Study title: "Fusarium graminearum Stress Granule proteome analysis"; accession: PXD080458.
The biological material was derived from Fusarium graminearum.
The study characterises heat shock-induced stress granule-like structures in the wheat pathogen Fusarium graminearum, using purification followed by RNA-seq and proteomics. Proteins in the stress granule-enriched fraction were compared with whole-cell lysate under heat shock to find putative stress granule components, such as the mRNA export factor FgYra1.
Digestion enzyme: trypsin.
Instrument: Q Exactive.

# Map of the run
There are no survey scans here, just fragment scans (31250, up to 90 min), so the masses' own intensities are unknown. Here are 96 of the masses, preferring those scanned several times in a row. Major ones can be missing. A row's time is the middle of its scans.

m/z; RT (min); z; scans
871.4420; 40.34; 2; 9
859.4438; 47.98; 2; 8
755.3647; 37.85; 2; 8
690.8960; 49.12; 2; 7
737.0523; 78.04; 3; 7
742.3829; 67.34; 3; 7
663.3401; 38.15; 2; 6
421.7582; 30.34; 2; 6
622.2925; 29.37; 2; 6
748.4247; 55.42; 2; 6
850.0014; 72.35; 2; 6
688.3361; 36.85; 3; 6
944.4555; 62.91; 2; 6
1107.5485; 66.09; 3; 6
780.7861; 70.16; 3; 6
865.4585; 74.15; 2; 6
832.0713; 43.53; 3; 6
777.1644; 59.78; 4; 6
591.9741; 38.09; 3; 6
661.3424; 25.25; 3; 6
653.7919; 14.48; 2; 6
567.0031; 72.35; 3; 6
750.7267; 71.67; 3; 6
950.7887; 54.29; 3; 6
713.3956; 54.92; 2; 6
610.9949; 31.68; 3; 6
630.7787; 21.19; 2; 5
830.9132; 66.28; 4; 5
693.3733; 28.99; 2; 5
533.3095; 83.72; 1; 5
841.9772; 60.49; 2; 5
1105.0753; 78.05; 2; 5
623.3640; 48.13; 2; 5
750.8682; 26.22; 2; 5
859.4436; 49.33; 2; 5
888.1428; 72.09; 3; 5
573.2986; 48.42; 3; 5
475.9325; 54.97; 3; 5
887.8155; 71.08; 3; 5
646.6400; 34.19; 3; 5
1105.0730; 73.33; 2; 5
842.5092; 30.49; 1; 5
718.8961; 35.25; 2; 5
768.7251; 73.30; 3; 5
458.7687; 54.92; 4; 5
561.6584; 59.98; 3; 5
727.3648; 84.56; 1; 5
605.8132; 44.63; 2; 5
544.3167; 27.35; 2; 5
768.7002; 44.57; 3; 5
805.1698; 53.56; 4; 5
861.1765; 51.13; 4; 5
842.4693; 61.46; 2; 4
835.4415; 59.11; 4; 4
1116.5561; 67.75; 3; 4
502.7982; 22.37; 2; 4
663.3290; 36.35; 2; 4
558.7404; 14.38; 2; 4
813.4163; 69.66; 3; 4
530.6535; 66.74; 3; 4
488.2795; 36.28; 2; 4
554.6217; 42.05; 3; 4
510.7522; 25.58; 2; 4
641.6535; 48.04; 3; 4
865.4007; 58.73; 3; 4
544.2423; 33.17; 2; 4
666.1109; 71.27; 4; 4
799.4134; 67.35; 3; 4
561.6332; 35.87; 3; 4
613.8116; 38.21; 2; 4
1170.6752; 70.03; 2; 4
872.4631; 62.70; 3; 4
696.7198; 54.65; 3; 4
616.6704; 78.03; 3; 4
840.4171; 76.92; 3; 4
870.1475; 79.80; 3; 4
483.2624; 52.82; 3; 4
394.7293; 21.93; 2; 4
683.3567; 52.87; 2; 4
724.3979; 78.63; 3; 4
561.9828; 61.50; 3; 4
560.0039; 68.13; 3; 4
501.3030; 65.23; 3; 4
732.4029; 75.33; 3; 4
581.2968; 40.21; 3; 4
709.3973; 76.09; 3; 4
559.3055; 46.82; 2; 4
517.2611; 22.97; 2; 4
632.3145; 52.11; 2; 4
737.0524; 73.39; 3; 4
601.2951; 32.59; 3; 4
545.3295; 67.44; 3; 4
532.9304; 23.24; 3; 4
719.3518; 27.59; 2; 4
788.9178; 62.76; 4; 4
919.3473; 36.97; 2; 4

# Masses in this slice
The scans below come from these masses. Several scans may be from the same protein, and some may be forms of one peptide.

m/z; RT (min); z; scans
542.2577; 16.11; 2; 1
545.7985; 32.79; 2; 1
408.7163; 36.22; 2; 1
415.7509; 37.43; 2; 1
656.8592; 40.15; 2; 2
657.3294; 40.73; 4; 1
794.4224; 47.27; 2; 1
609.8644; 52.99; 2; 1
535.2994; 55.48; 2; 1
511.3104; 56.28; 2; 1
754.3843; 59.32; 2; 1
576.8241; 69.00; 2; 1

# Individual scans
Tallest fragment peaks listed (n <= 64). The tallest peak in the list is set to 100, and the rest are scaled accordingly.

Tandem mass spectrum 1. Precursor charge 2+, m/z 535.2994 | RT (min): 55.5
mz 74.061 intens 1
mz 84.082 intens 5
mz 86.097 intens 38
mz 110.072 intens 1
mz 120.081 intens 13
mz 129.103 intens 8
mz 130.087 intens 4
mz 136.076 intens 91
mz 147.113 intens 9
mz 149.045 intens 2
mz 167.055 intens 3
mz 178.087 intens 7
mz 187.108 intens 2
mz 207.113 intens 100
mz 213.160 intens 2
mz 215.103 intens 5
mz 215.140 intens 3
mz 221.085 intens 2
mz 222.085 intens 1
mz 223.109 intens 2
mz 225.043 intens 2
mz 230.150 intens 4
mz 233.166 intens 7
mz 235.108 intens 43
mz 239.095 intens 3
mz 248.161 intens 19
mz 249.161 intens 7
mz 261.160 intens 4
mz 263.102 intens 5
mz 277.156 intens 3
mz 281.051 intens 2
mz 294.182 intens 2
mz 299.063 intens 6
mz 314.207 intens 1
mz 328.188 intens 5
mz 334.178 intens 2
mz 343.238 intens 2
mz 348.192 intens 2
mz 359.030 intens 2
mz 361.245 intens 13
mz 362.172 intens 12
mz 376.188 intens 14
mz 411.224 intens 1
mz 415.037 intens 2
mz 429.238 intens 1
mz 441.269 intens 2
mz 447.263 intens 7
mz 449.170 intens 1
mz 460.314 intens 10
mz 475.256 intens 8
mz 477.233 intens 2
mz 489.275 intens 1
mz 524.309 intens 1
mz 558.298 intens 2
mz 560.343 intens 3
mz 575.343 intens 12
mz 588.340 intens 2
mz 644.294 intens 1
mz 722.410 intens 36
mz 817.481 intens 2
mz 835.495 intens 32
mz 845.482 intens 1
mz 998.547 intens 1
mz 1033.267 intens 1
Interpretation: AYLFDVLTK, secure
Protein: GTP-binding protein (MDCFG202_LOCUS475843, A0A9N8RM65, Gibberella zeae)
Fragment matches: a2 = 207.113, imm. Y = 136.076, b2 = 235.108, imm. L/I = 86.097, y6 = 722.410, y7 = 835.495, y2 = 248.161, int(LFD) = 376.188, y3 = 361.245, imm. F = 120.081, int(FDV) = 362.172, y5 = 575.343, y4 = 460.314, y1 = 147.113, int(LFDV) = 475.256, y1-H2O = 129.103, int(YL-CO) = 249.161, int(LF-CO) = 233.166, int(DVL) = 328.188, int(FD) = 263.102, int(DV) = 215.103, imm. K-NH3 = 84.082, y2-H2O = 230.150, y1-NH3 = 130.087, int(LF) = 261.160, int(YL) = 277.156, int(LT) = 215.140, b3 = 348.192, int(DV-CO) = 187.108, y3-H2O = 343.238, int(VL) = 213.160, y7-H2O = 817.481, int(DVLT) = 429.238, imm. T = 74.061, int(VLT) = 314.207

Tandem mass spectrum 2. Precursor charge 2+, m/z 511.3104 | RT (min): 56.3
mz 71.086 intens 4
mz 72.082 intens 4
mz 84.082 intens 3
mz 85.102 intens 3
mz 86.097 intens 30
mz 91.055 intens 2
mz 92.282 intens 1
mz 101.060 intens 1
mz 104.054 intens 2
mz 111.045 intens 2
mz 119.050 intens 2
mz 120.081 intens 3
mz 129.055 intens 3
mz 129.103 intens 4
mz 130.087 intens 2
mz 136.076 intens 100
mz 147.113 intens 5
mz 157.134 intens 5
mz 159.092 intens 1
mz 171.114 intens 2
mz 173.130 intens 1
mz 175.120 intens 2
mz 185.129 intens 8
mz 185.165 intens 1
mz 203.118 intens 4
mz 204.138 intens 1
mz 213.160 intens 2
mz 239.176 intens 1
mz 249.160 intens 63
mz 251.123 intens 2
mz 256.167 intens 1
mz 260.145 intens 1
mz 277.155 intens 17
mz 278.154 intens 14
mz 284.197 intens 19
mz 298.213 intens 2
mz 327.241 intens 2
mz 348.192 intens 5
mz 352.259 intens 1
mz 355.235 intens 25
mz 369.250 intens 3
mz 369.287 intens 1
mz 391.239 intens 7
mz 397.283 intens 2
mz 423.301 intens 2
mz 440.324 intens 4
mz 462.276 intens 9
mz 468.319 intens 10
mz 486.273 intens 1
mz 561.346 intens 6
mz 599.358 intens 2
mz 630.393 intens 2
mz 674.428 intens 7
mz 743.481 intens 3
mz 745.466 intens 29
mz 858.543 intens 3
Interpretation: YLALVAIMK, secure
Protein: GTP-binding protein (MDCFG202_LOCUS475843, A0A9N8RM65, Gibberella zeae)
Fragment matches: imm. Y = 136.076, a2 = 249.160, imm. L/I = 86.097, y7 = 745.466, int(ALVA) = 355.235, int(ALV) = 284.197, b2 = 277.155, y2 = 278.154, y4 = 462.276, int(LA) = 185.129, y3 = 391.239, y6 = 674.428, y5 = 561.346, y1 = 147.113, b3 = 348.192, int(LA-CO) = 157.134, y1-H2O = 129.103, imm. V = 72.082, y8 = 858.543, imm. K-NH3 = 84.082, int(LV) = 213.160, y1-NH3 = 130.087, imm. M = 104.054, int(LALV) = 397.283, int(VA) = 171.114, int(LAL) = 298.213, int(LV-CO) = 185.165, y2-H2O = 260.145

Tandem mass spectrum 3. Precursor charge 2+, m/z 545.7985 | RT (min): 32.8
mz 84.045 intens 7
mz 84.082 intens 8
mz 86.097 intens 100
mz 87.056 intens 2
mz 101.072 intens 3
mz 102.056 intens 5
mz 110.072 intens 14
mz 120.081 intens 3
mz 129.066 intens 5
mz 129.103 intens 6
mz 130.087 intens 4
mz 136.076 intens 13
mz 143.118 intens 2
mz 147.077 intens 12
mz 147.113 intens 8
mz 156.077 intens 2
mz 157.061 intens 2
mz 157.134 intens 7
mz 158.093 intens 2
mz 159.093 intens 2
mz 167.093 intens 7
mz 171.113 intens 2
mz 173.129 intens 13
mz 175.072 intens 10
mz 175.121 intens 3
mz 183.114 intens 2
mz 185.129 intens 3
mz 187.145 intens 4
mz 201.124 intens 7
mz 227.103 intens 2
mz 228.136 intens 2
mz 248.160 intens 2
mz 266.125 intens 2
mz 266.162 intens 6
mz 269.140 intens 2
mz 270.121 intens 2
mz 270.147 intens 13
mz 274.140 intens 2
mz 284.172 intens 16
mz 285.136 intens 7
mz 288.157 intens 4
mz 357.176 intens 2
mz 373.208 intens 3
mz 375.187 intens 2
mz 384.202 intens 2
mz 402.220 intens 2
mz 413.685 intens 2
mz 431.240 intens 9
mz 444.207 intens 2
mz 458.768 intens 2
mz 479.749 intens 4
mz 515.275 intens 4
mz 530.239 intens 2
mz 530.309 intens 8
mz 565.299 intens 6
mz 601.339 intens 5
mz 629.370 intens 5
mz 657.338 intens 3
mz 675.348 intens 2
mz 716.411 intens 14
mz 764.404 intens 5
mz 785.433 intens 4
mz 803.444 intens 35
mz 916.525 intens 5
Interpretation: SSISSVVFHK, secure
Protein: GTP-binding protein (MDCFG202_LOCUS475843, A0A9N8RM65, Gibberella zeae)
Fragment matches: imm. L/I = 86.097, y7 = 803.444, y2 = 284.172, y6 = 716.411, imm. H = 110.072, b3-H2O = 270.147, int(SI-CO) = 173.129, a2 = 147.077, b2 = 175.072, y3 = 431.240, y1 = 147.113, imm. K-NH3 = 84.082, y4 = 530.309, int(SI) = 201.124, int(FH) = 285.136, y1-H2O = 129.103, y2-H2O = 266.162, y8 = 916.525, y5 = 629.370, y1-NH3 = 130.087, b3 = 288.157, y7-H2O = 785.433, int(SSVV) = 373.208, imm. F = 120.081, int(SSV) = 274.140, b2-H2O = 157.061, int(VFH) = 384.202, y8++ = 458.768, b4-H2O = 357.176, y7++ = 402.220, b4 = 375.187, int(SI-H2O) = 183.114, b5-H2O = 444.207

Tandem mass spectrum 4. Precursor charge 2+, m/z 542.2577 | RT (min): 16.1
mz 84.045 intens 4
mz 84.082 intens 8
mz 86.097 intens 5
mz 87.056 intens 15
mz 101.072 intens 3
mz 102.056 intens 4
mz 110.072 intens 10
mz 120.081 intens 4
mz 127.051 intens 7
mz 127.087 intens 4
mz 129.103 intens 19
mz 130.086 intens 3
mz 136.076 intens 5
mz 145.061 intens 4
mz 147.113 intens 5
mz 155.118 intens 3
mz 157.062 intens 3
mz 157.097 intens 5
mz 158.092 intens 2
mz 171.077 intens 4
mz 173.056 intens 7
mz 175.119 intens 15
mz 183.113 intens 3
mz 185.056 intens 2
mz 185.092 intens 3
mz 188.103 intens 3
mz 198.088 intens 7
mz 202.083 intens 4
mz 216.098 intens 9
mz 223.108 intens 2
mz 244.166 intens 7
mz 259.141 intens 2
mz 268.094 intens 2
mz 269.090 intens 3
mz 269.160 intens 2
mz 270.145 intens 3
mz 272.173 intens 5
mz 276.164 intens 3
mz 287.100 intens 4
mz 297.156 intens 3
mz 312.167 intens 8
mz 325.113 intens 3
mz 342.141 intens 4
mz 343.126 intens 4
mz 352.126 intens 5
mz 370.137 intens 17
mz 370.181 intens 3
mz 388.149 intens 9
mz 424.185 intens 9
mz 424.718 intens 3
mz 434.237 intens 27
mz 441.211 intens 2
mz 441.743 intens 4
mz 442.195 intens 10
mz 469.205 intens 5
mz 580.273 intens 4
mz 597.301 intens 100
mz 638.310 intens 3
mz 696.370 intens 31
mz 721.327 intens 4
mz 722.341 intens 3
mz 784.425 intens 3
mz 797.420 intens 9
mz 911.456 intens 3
Interpretation: GDNTVYGTTR, secure
Protein: Oxidoreductase (FUG_LOCUS55330, A0A4U9F2J9, Gibberella zeae)
Fragment matches: y5 = 597.301, y6 = 696.370, y4 = 434.237, b4-H2O = 370.137, y1 = 175.119, imm. N = 87.056, y7 = 797.420, b4 = 388.149, int(NT) = 216.098, b2 = 173.056, int(NT-H2O) = 198.088, b5-H2O = 469.205, imm. Y = 136.076, a2 = 145.061, b3 = 287.100, y5-NH3 = 580.273, y2 = 276.164, y8 = 911.456, int(NT-CO) = 188.103, b3-H2O = 269.090, y1-NH3 = 158.092, y2-NH3 = 259.141

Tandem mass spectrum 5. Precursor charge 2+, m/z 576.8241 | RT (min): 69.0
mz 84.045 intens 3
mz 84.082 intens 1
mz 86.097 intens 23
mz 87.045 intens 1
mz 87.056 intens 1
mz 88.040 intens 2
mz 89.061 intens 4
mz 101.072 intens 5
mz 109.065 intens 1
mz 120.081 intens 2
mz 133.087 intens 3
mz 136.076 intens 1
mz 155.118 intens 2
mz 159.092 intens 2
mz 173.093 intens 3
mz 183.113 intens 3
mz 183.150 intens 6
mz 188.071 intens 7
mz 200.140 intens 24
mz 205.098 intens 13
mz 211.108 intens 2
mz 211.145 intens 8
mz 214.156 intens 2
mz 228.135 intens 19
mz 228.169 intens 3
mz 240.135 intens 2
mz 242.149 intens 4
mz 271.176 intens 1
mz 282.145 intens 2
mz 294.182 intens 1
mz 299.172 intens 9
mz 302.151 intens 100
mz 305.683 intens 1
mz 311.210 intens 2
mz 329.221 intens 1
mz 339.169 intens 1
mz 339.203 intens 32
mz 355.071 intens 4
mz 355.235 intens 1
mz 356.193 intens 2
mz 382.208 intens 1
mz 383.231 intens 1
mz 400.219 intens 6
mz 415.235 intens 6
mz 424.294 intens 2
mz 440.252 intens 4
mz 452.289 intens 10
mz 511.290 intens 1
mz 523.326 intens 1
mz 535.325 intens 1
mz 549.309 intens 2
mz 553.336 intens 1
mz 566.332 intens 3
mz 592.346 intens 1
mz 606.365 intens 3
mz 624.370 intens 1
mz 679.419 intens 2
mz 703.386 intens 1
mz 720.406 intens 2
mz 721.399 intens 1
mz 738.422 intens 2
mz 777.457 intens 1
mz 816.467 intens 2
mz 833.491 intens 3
Interpretation: NLATPLQLPW, secure
Protein: Oxidoreductase (FUG_LOCUS55330, A0A4U9F2J9, Gibberella zeae)
Fragment matches: y2 = 302.151, int(PLQ) = 339.203, a2 = 200.140, imm. L/I = 86.097, b2 = 228.135, y1 = 205.098, int(PLQL) = 452.289, b3 = 299.172, int(PL) = 211.145, b4 = 400.219, int(PL-CO) = 183.150, y3 = 415.235, imm. Q = 101.072, int(TPLQ) = 440.252, int(LQ) = 242.149, int(AT) = 173.093, imm. Q-NH3 = 84.045, b8-H2O = 833.491, b2-NH3 = 211.108, b7-H2O = 720.406, b3-NH3 = 282.145, imm. W = 159.092, int(LQ-CO) = 214.156, b7 = 738.422, b4-H2O = 382.208, a1 = 87.056, int(LATP) = 383.231, b6-H2O = 592.346, a3 = 271.176, int(LQL) = 355.235

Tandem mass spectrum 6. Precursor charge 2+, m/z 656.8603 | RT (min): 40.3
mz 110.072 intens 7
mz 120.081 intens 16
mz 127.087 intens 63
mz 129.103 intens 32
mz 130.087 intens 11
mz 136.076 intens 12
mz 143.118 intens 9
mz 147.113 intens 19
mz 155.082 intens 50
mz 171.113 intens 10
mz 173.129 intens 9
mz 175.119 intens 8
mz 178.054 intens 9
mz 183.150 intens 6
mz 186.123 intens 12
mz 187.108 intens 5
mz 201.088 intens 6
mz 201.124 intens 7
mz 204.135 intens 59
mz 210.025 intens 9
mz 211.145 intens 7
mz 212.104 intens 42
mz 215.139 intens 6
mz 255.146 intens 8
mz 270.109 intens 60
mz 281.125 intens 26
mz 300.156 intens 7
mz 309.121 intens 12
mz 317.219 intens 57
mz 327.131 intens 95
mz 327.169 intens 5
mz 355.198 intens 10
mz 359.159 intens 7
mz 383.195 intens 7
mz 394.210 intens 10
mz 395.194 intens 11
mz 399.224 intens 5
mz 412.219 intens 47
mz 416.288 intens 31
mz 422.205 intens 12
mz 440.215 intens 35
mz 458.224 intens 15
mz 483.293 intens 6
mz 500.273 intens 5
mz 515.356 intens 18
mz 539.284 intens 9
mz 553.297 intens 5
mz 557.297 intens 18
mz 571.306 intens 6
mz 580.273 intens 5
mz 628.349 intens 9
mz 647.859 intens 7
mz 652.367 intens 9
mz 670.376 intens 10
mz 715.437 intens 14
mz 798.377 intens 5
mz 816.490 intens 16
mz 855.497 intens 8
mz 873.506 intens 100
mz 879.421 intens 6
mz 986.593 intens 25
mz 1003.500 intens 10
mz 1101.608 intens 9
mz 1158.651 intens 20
Interpretation: GPGDIGTAEVVLGK, secure
Protein: Oxidoreductase (FUG_LOCUS55330, A0A4U9F2J9, Gibberella zeae)
Fragment matches: y9 = 873.506, b4 = 327.131, a2 = 127.087, int(PGD) = 270.109, y2 = 204.135, y3 = 317.219, b2 = 155.082, a5 = 412.219, b3 = 212.104, b5 = 440.215, y1-H2O = 129.103, y4 = 416.288, y10 = 986.593, y1 = 147.113, y5 = 515.356, y8 = 816.490, y7 = 715.437, y2-H2O = 186.123, b4-H2O = 309.121, b5-H2O = 422.205, y1-NH3 = 130.087, int(IG) = 171.113, int(IG-CO) = 143.118, y13++ = 628.349, y11 = 1101.608, y9-H2O = 855.497, int(GTAE) = 359.159, int(AEV) = 300.156, int(PGDI) = 383.195, parent-H2O++ = 647.859, b10-H2O = 879.421, y12-NH3++ = 571.306, int(AE) = 201.088, y2-NH3 = 187.108, b7-H2O = 580.273, int(AEVV) = 399.224

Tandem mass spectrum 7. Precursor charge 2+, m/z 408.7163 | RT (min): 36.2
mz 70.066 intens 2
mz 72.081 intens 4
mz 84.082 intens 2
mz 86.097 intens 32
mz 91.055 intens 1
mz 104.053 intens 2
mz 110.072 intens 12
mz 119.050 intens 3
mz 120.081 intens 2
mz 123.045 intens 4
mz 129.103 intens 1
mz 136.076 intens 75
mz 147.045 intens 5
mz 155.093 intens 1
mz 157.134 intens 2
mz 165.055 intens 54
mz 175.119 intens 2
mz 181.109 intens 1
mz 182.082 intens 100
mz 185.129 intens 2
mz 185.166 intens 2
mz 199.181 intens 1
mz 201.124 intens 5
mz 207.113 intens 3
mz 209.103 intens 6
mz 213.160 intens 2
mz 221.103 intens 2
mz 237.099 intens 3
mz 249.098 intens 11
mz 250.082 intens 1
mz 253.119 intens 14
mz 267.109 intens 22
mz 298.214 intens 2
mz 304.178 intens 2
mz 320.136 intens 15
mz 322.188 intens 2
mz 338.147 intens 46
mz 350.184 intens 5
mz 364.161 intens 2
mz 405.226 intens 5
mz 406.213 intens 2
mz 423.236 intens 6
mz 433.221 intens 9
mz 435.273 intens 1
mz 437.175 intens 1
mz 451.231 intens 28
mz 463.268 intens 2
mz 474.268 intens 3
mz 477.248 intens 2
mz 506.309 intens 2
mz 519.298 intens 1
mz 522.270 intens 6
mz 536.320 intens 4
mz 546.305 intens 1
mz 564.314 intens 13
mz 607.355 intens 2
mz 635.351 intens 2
Interpretation: not identified

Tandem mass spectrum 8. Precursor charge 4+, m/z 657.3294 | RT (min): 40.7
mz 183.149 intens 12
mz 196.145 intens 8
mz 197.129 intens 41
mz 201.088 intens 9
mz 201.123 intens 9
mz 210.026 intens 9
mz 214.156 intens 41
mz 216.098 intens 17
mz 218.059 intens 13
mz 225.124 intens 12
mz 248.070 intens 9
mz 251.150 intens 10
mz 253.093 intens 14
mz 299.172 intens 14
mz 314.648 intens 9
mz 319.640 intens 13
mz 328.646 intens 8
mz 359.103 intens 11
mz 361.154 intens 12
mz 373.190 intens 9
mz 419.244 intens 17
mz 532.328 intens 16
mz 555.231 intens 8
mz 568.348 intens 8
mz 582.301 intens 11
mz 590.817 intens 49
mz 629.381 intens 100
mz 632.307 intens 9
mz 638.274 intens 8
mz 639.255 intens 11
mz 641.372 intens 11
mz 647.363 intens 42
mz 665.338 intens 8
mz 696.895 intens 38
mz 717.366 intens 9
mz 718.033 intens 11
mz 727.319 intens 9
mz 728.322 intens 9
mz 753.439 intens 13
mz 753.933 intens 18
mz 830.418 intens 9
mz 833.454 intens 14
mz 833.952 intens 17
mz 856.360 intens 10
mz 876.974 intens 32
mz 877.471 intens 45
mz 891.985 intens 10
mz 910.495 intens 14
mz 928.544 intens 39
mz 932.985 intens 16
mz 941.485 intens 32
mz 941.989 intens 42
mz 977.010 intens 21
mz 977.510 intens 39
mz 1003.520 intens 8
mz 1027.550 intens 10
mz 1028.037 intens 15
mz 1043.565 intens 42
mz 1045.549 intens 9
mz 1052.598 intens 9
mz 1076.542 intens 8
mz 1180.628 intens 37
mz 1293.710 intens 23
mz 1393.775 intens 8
Interpretation: QIGC(+57.02)NTAESC(+57.02)LVLHDGNKPIMLR, secure
Protein: GTP-binding protein (MDCFG202_LOCUS475843, A0A9N8RM65, Gibberella zeae)
Fragment matches: y5 = 629.381, y10++ = 590.817, y15++ isotope = 877.471, y16++ isotope = 941.989, y9 = 1043.565, y11++ = 647.363, a2 = 214.156, y8 = 928.544, y17++ isotope = 977.510, y12++ = 696.895, y10 = 1180.628, y16++ = 941.485, y15++ = 876.974, y11 = 1293.710, y17++ = 977.010, int(NT) = 216.098, y14++ isotope = 833.952, y3 = 419.244, y16-NH3++ = 932.985, y4 = 532.328, y14++ = 833.454, int(HD) = 253.093, b3 = 299.172, int(GC(+57.02)) = 218.059, y13++ = 753.439, b2-NH3 = 225.124, int(SC(+57.02)L) = 361.154, y10-NH3++ = 582.301, b8-H2O = 856.360, int(LH) = 251.150, int(AE) = 201.088, int(SC(+57.02)) = 248.070, int(C(+57.02)LV) = 373.190, b7-H2O = 727.319, b5-H2O = 555.231

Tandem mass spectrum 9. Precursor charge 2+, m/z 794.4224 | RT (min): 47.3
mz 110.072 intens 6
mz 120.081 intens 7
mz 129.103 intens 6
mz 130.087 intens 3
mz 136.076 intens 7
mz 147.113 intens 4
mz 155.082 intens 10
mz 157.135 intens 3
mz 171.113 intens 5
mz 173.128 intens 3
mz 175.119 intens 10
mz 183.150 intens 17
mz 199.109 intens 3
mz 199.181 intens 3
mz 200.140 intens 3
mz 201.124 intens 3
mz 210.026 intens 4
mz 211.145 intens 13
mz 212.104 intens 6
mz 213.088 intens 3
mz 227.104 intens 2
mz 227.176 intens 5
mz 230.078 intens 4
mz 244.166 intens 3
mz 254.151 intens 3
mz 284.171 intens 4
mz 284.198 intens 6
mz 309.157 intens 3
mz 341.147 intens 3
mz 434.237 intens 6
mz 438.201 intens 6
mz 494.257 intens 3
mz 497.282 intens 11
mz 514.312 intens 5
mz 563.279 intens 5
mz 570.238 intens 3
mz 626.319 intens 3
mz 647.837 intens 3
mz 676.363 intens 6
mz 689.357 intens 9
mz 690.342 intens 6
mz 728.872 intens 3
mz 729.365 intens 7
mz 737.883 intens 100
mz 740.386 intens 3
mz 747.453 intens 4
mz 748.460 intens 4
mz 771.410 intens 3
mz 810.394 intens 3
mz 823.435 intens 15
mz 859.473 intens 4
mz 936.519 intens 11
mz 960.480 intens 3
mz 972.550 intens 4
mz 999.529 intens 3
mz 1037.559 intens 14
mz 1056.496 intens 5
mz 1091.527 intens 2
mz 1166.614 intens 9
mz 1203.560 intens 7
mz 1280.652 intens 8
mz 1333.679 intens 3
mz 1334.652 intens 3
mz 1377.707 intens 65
Interpretation: LPPNETLFLESTAR, secure
Protein: GTP-binding protein (MDCFG202_LOCUS475843, A0A9N8RM65, Gibberella zeae)
Fragment matches: y13++ = 737.883, y12 = 1377.707, a2 = 183.150, y7 = 823.435, y9 = 1037.559, b2 = 211.145, y8 = 936.519, y1 = 175.119, y12++ = 689.357, y10 = 1166.614, y11 = 1280.652, imm. F = 120.081, y13-NH3++ = 729.365, y6 = 676.363, int(PPNE) = 438.201, y4 = 434.237, int(PN) = 212.104, y5 = 563.279, int(PNE) = 341.147, int(PPN) = 309.157, y13-H2O++ = 728.872

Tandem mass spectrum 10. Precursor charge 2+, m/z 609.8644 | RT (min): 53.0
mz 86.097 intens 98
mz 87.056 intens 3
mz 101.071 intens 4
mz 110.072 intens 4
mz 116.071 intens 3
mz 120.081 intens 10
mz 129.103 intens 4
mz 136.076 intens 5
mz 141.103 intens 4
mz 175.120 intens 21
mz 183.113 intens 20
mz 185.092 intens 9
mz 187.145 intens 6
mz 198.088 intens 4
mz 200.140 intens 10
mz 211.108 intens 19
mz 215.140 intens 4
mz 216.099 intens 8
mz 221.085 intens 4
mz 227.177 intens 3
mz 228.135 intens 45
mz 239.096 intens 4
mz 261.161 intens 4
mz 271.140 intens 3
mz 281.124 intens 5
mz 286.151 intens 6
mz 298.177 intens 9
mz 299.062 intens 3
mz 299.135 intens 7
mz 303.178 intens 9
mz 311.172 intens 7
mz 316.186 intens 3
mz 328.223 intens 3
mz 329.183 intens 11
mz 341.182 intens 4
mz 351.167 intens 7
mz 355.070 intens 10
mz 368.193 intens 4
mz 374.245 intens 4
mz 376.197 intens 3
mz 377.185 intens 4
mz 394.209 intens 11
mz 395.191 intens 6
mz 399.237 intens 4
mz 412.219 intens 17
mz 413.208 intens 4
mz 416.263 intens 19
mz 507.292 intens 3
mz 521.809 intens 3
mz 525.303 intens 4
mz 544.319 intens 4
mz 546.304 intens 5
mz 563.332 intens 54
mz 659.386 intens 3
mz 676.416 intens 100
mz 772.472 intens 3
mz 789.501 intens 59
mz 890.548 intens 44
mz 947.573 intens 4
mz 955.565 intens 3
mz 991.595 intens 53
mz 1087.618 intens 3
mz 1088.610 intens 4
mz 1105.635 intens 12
Interpretation: LNTTILFLQR, secure
Protein: GTP-binding protein (MDCFG202_LOCUS475843, A0A9N8RM65, Gibberella zeae)
Fragment matches: y5 = 676.416, imm. L/I = 86.097, y6 = 789.501, y4 = 563.332, y8 = 991.595, b2 = 228.135, y7 = 890.548, y1 = 175.120, b2-NH3 = 211.108, y3 = 416.263, b4-H2O = 412.219, y9 = 1105.635, b3 = 329.183, imm. F = 120.081, a2 = 200.140, y2 = 303.178, int(TTI-H2O) = 298.177, int(NT) = 216.099, b3-H2O = 311.172, y2-NH3 = 286.151, int(TI-CO) = 187.145, y4-NH3 = 546.304, y3-NH3 = 399.237, int(ILF) = 374.245, y9-NH3 = 1088.610, int(LF) = 261.161, b4-NH3 = 413.208, int(TI) = 215.140, b5-H2O = 525.303, imm. Q = 101.071, y9-H2O++ = 544.319, int(NT-H2O) = 198.088, int(IL) = 227.177, int(TTI) = 316.186, y5-NH3 = 659.386, y6-NH3 = 772.472, int(TIL) = 328.223, imm. N = 87.056

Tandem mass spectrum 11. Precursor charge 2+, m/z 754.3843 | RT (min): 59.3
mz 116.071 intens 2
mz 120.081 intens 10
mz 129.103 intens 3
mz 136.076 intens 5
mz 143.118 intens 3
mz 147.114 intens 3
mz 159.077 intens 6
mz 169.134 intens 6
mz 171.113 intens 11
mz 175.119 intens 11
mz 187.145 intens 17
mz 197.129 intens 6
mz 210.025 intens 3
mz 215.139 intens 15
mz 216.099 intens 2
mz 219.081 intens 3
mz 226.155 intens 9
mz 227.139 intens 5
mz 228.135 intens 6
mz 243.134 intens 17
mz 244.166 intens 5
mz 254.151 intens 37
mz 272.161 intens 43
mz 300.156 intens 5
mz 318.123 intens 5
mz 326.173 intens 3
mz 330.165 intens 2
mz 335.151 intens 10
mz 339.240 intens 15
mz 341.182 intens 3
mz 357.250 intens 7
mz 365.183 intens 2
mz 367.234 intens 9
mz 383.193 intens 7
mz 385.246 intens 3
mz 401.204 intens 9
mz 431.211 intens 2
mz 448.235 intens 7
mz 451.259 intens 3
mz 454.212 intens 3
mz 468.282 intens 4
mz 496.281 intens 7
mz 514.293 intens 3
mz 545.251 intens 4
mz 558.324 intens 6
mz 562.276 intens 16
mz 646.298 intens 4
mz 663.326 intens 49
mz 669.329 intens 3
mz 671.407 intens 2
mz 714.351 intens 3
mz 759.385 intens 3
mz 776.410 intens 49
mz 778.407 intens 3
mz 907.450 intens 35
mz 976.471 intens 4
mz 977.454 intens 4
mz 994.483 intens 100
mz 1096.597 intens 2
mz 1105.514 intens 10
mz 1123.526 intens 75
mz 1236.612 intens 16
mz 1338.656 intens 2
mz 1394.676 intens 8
Interpretation: LGTLESMLTNLC(+57.02)R, secure
Protein: GTP-binding protein (MDCFG202_LOCUS475843, A0A9N8RM65, Gibberella zeae)
Fragment matches: y8 = 994.483, y9 = 1123.526, y5 = 663.326, y6 = 776.410, b3 = 272.161, b3-H2O = 254.151, y7 = 907.450, int(LE) = 243.134, int(TL-CO) = 187.145, y4 = 562.276, y10 = 1236.612, int(TL) = 215.139, b2 = 171.113, y1 = 175.119, y2 = 335.151, y9-H2O = 1105.514, int(GTLE) = 401.204, b4-H2O = 367.234, y12 = 1394.676, a4 = 357.250, y3 = 448.235, b5-H2O = 496.281, int(TL-H2O) = 197.129, int(NL) = 228.135, int(GT) = 159.077, y2-NH3 = 318.123, a3 = 244.166, y8-H2O = 976.471, y8-NH3 = 977.454, y4-NH3 = 545.251, y5-NH3 = 646.298, int(SM) = 219.081, b7-H2O = 714.351, y6-NH3 = 759.385, b4 = 385.246, a2 = 143.118, b5 = 514.293, y11++ = 669.329, int(LES) = 330.165, int(TN) = 216.099, y3-NH3 = 431.211

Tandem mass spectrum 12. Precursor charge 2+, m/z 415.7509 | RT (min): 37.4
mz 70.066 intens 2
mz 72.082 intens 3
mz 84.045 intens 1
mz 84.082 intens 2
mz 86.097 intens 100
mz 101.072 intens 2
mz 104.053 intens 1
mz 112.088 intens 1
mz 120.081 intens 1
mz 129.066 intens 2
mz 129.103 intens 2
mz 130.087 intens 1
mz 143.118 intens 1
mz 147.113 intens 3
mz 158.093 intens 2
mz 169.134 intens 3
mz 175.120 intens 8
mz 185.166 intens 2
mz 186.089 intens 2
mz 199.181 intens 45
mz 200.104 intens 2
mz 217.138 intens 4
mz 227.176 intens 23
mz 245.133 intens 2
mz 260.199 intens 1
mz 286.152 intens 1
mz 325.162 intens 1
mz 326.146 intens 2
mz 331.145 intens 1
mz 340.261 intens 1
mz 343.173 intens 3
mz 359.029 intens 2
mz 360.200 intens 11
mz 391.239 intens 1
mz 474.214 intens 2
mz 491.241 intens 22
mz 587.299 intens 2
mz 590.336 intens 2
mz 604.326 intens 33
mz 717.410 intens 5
Interpretation: LLLMGQR, secure
Protein: GTP-binding protein (MDCFG202_LOCUS475843, A0A9N8RM65, Gibberella zeae)
Fragment matches: imm. L/I = 86.097, a2 = 199.181, y5 = 604.326, b2 = 227.176, y4 = 491.241, y3 = 360.200, y1 = 175.120, y6 = 717.410, int(LM-CO) = 217.138, y3-NH3 = 343.173, y4-NH3 = 474.214, imm. Q = 101.072, int(LM) = 245.133, int(GQ) = 186.089, y5-NH3 = 587.299, y1-NH3 = 158.093, imm. M = 104.053, y2-NH3 = 286.152, imm. R-NH3 = 112.088, b3 = 340.261, imm. Q-NH3 = 84.045

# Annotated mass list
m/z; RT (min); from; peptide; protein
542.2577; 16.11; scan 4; GDNTVYGTTR; Oxidoreductase (A0A4U9F2J9)
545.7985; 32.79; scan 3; SSISSVVFHK; GTP-binding protein (A0A9N8RM65)
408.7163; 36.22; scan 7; unknown; -
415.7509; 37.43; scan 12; LLLMGQR; GTP-binding protein (A0A9N8RM65)
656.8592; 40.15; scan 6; GPGDIGTAEVVLGK; Oxidoreductase (A0A4U9F2J9)
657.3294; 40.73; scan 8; QIGC(+57.02)NTAESC(+57.02)LVLHDGNKPIMLR; GTP-binding protein (A0A9N8RM65)
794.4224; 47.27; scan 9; LPPNETLFLESTAR; GTP-binding protein (A0A9N8RM65)
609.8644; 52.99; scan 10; LNTTILFLQR; GTP-binding protein (A0A9N8RM65)
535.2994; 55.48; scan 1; AYLFDVLTK; GTP-binding protein (A0A9N8RM65)
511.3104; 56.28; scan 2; YLALVAIMK; GTP-binding protein (A0A9N8RM65)
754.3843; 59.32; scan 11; LGTLESMLTNLC(+57.02)R; GTP-binding protein (A0A9N8RM65)
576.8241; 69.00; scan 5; NLATPLQLPW; Oxidoreductase (A0A4U9F2J9)

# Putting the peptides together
- Scans 1, 2, 3, 8, 9, 10, 11 and 12: 8 peptides of GTP-binding protein (MDCFG202_LOCUS475843, A0A9N8RM65, Gibberella zeae). These scans cover residues 71-77, 82-105, 182-191, 265-277, 284-292, 349-371 and 376-384 of its 416 residues.
- Scans 4, 5 and 6: 3 peptides of Oxidoreductase (FUG_LOCUS55330, A0A4U9F2J9, Gibberella zeae). These scans cover residues 25-34 and 243-266 of its 266 residues.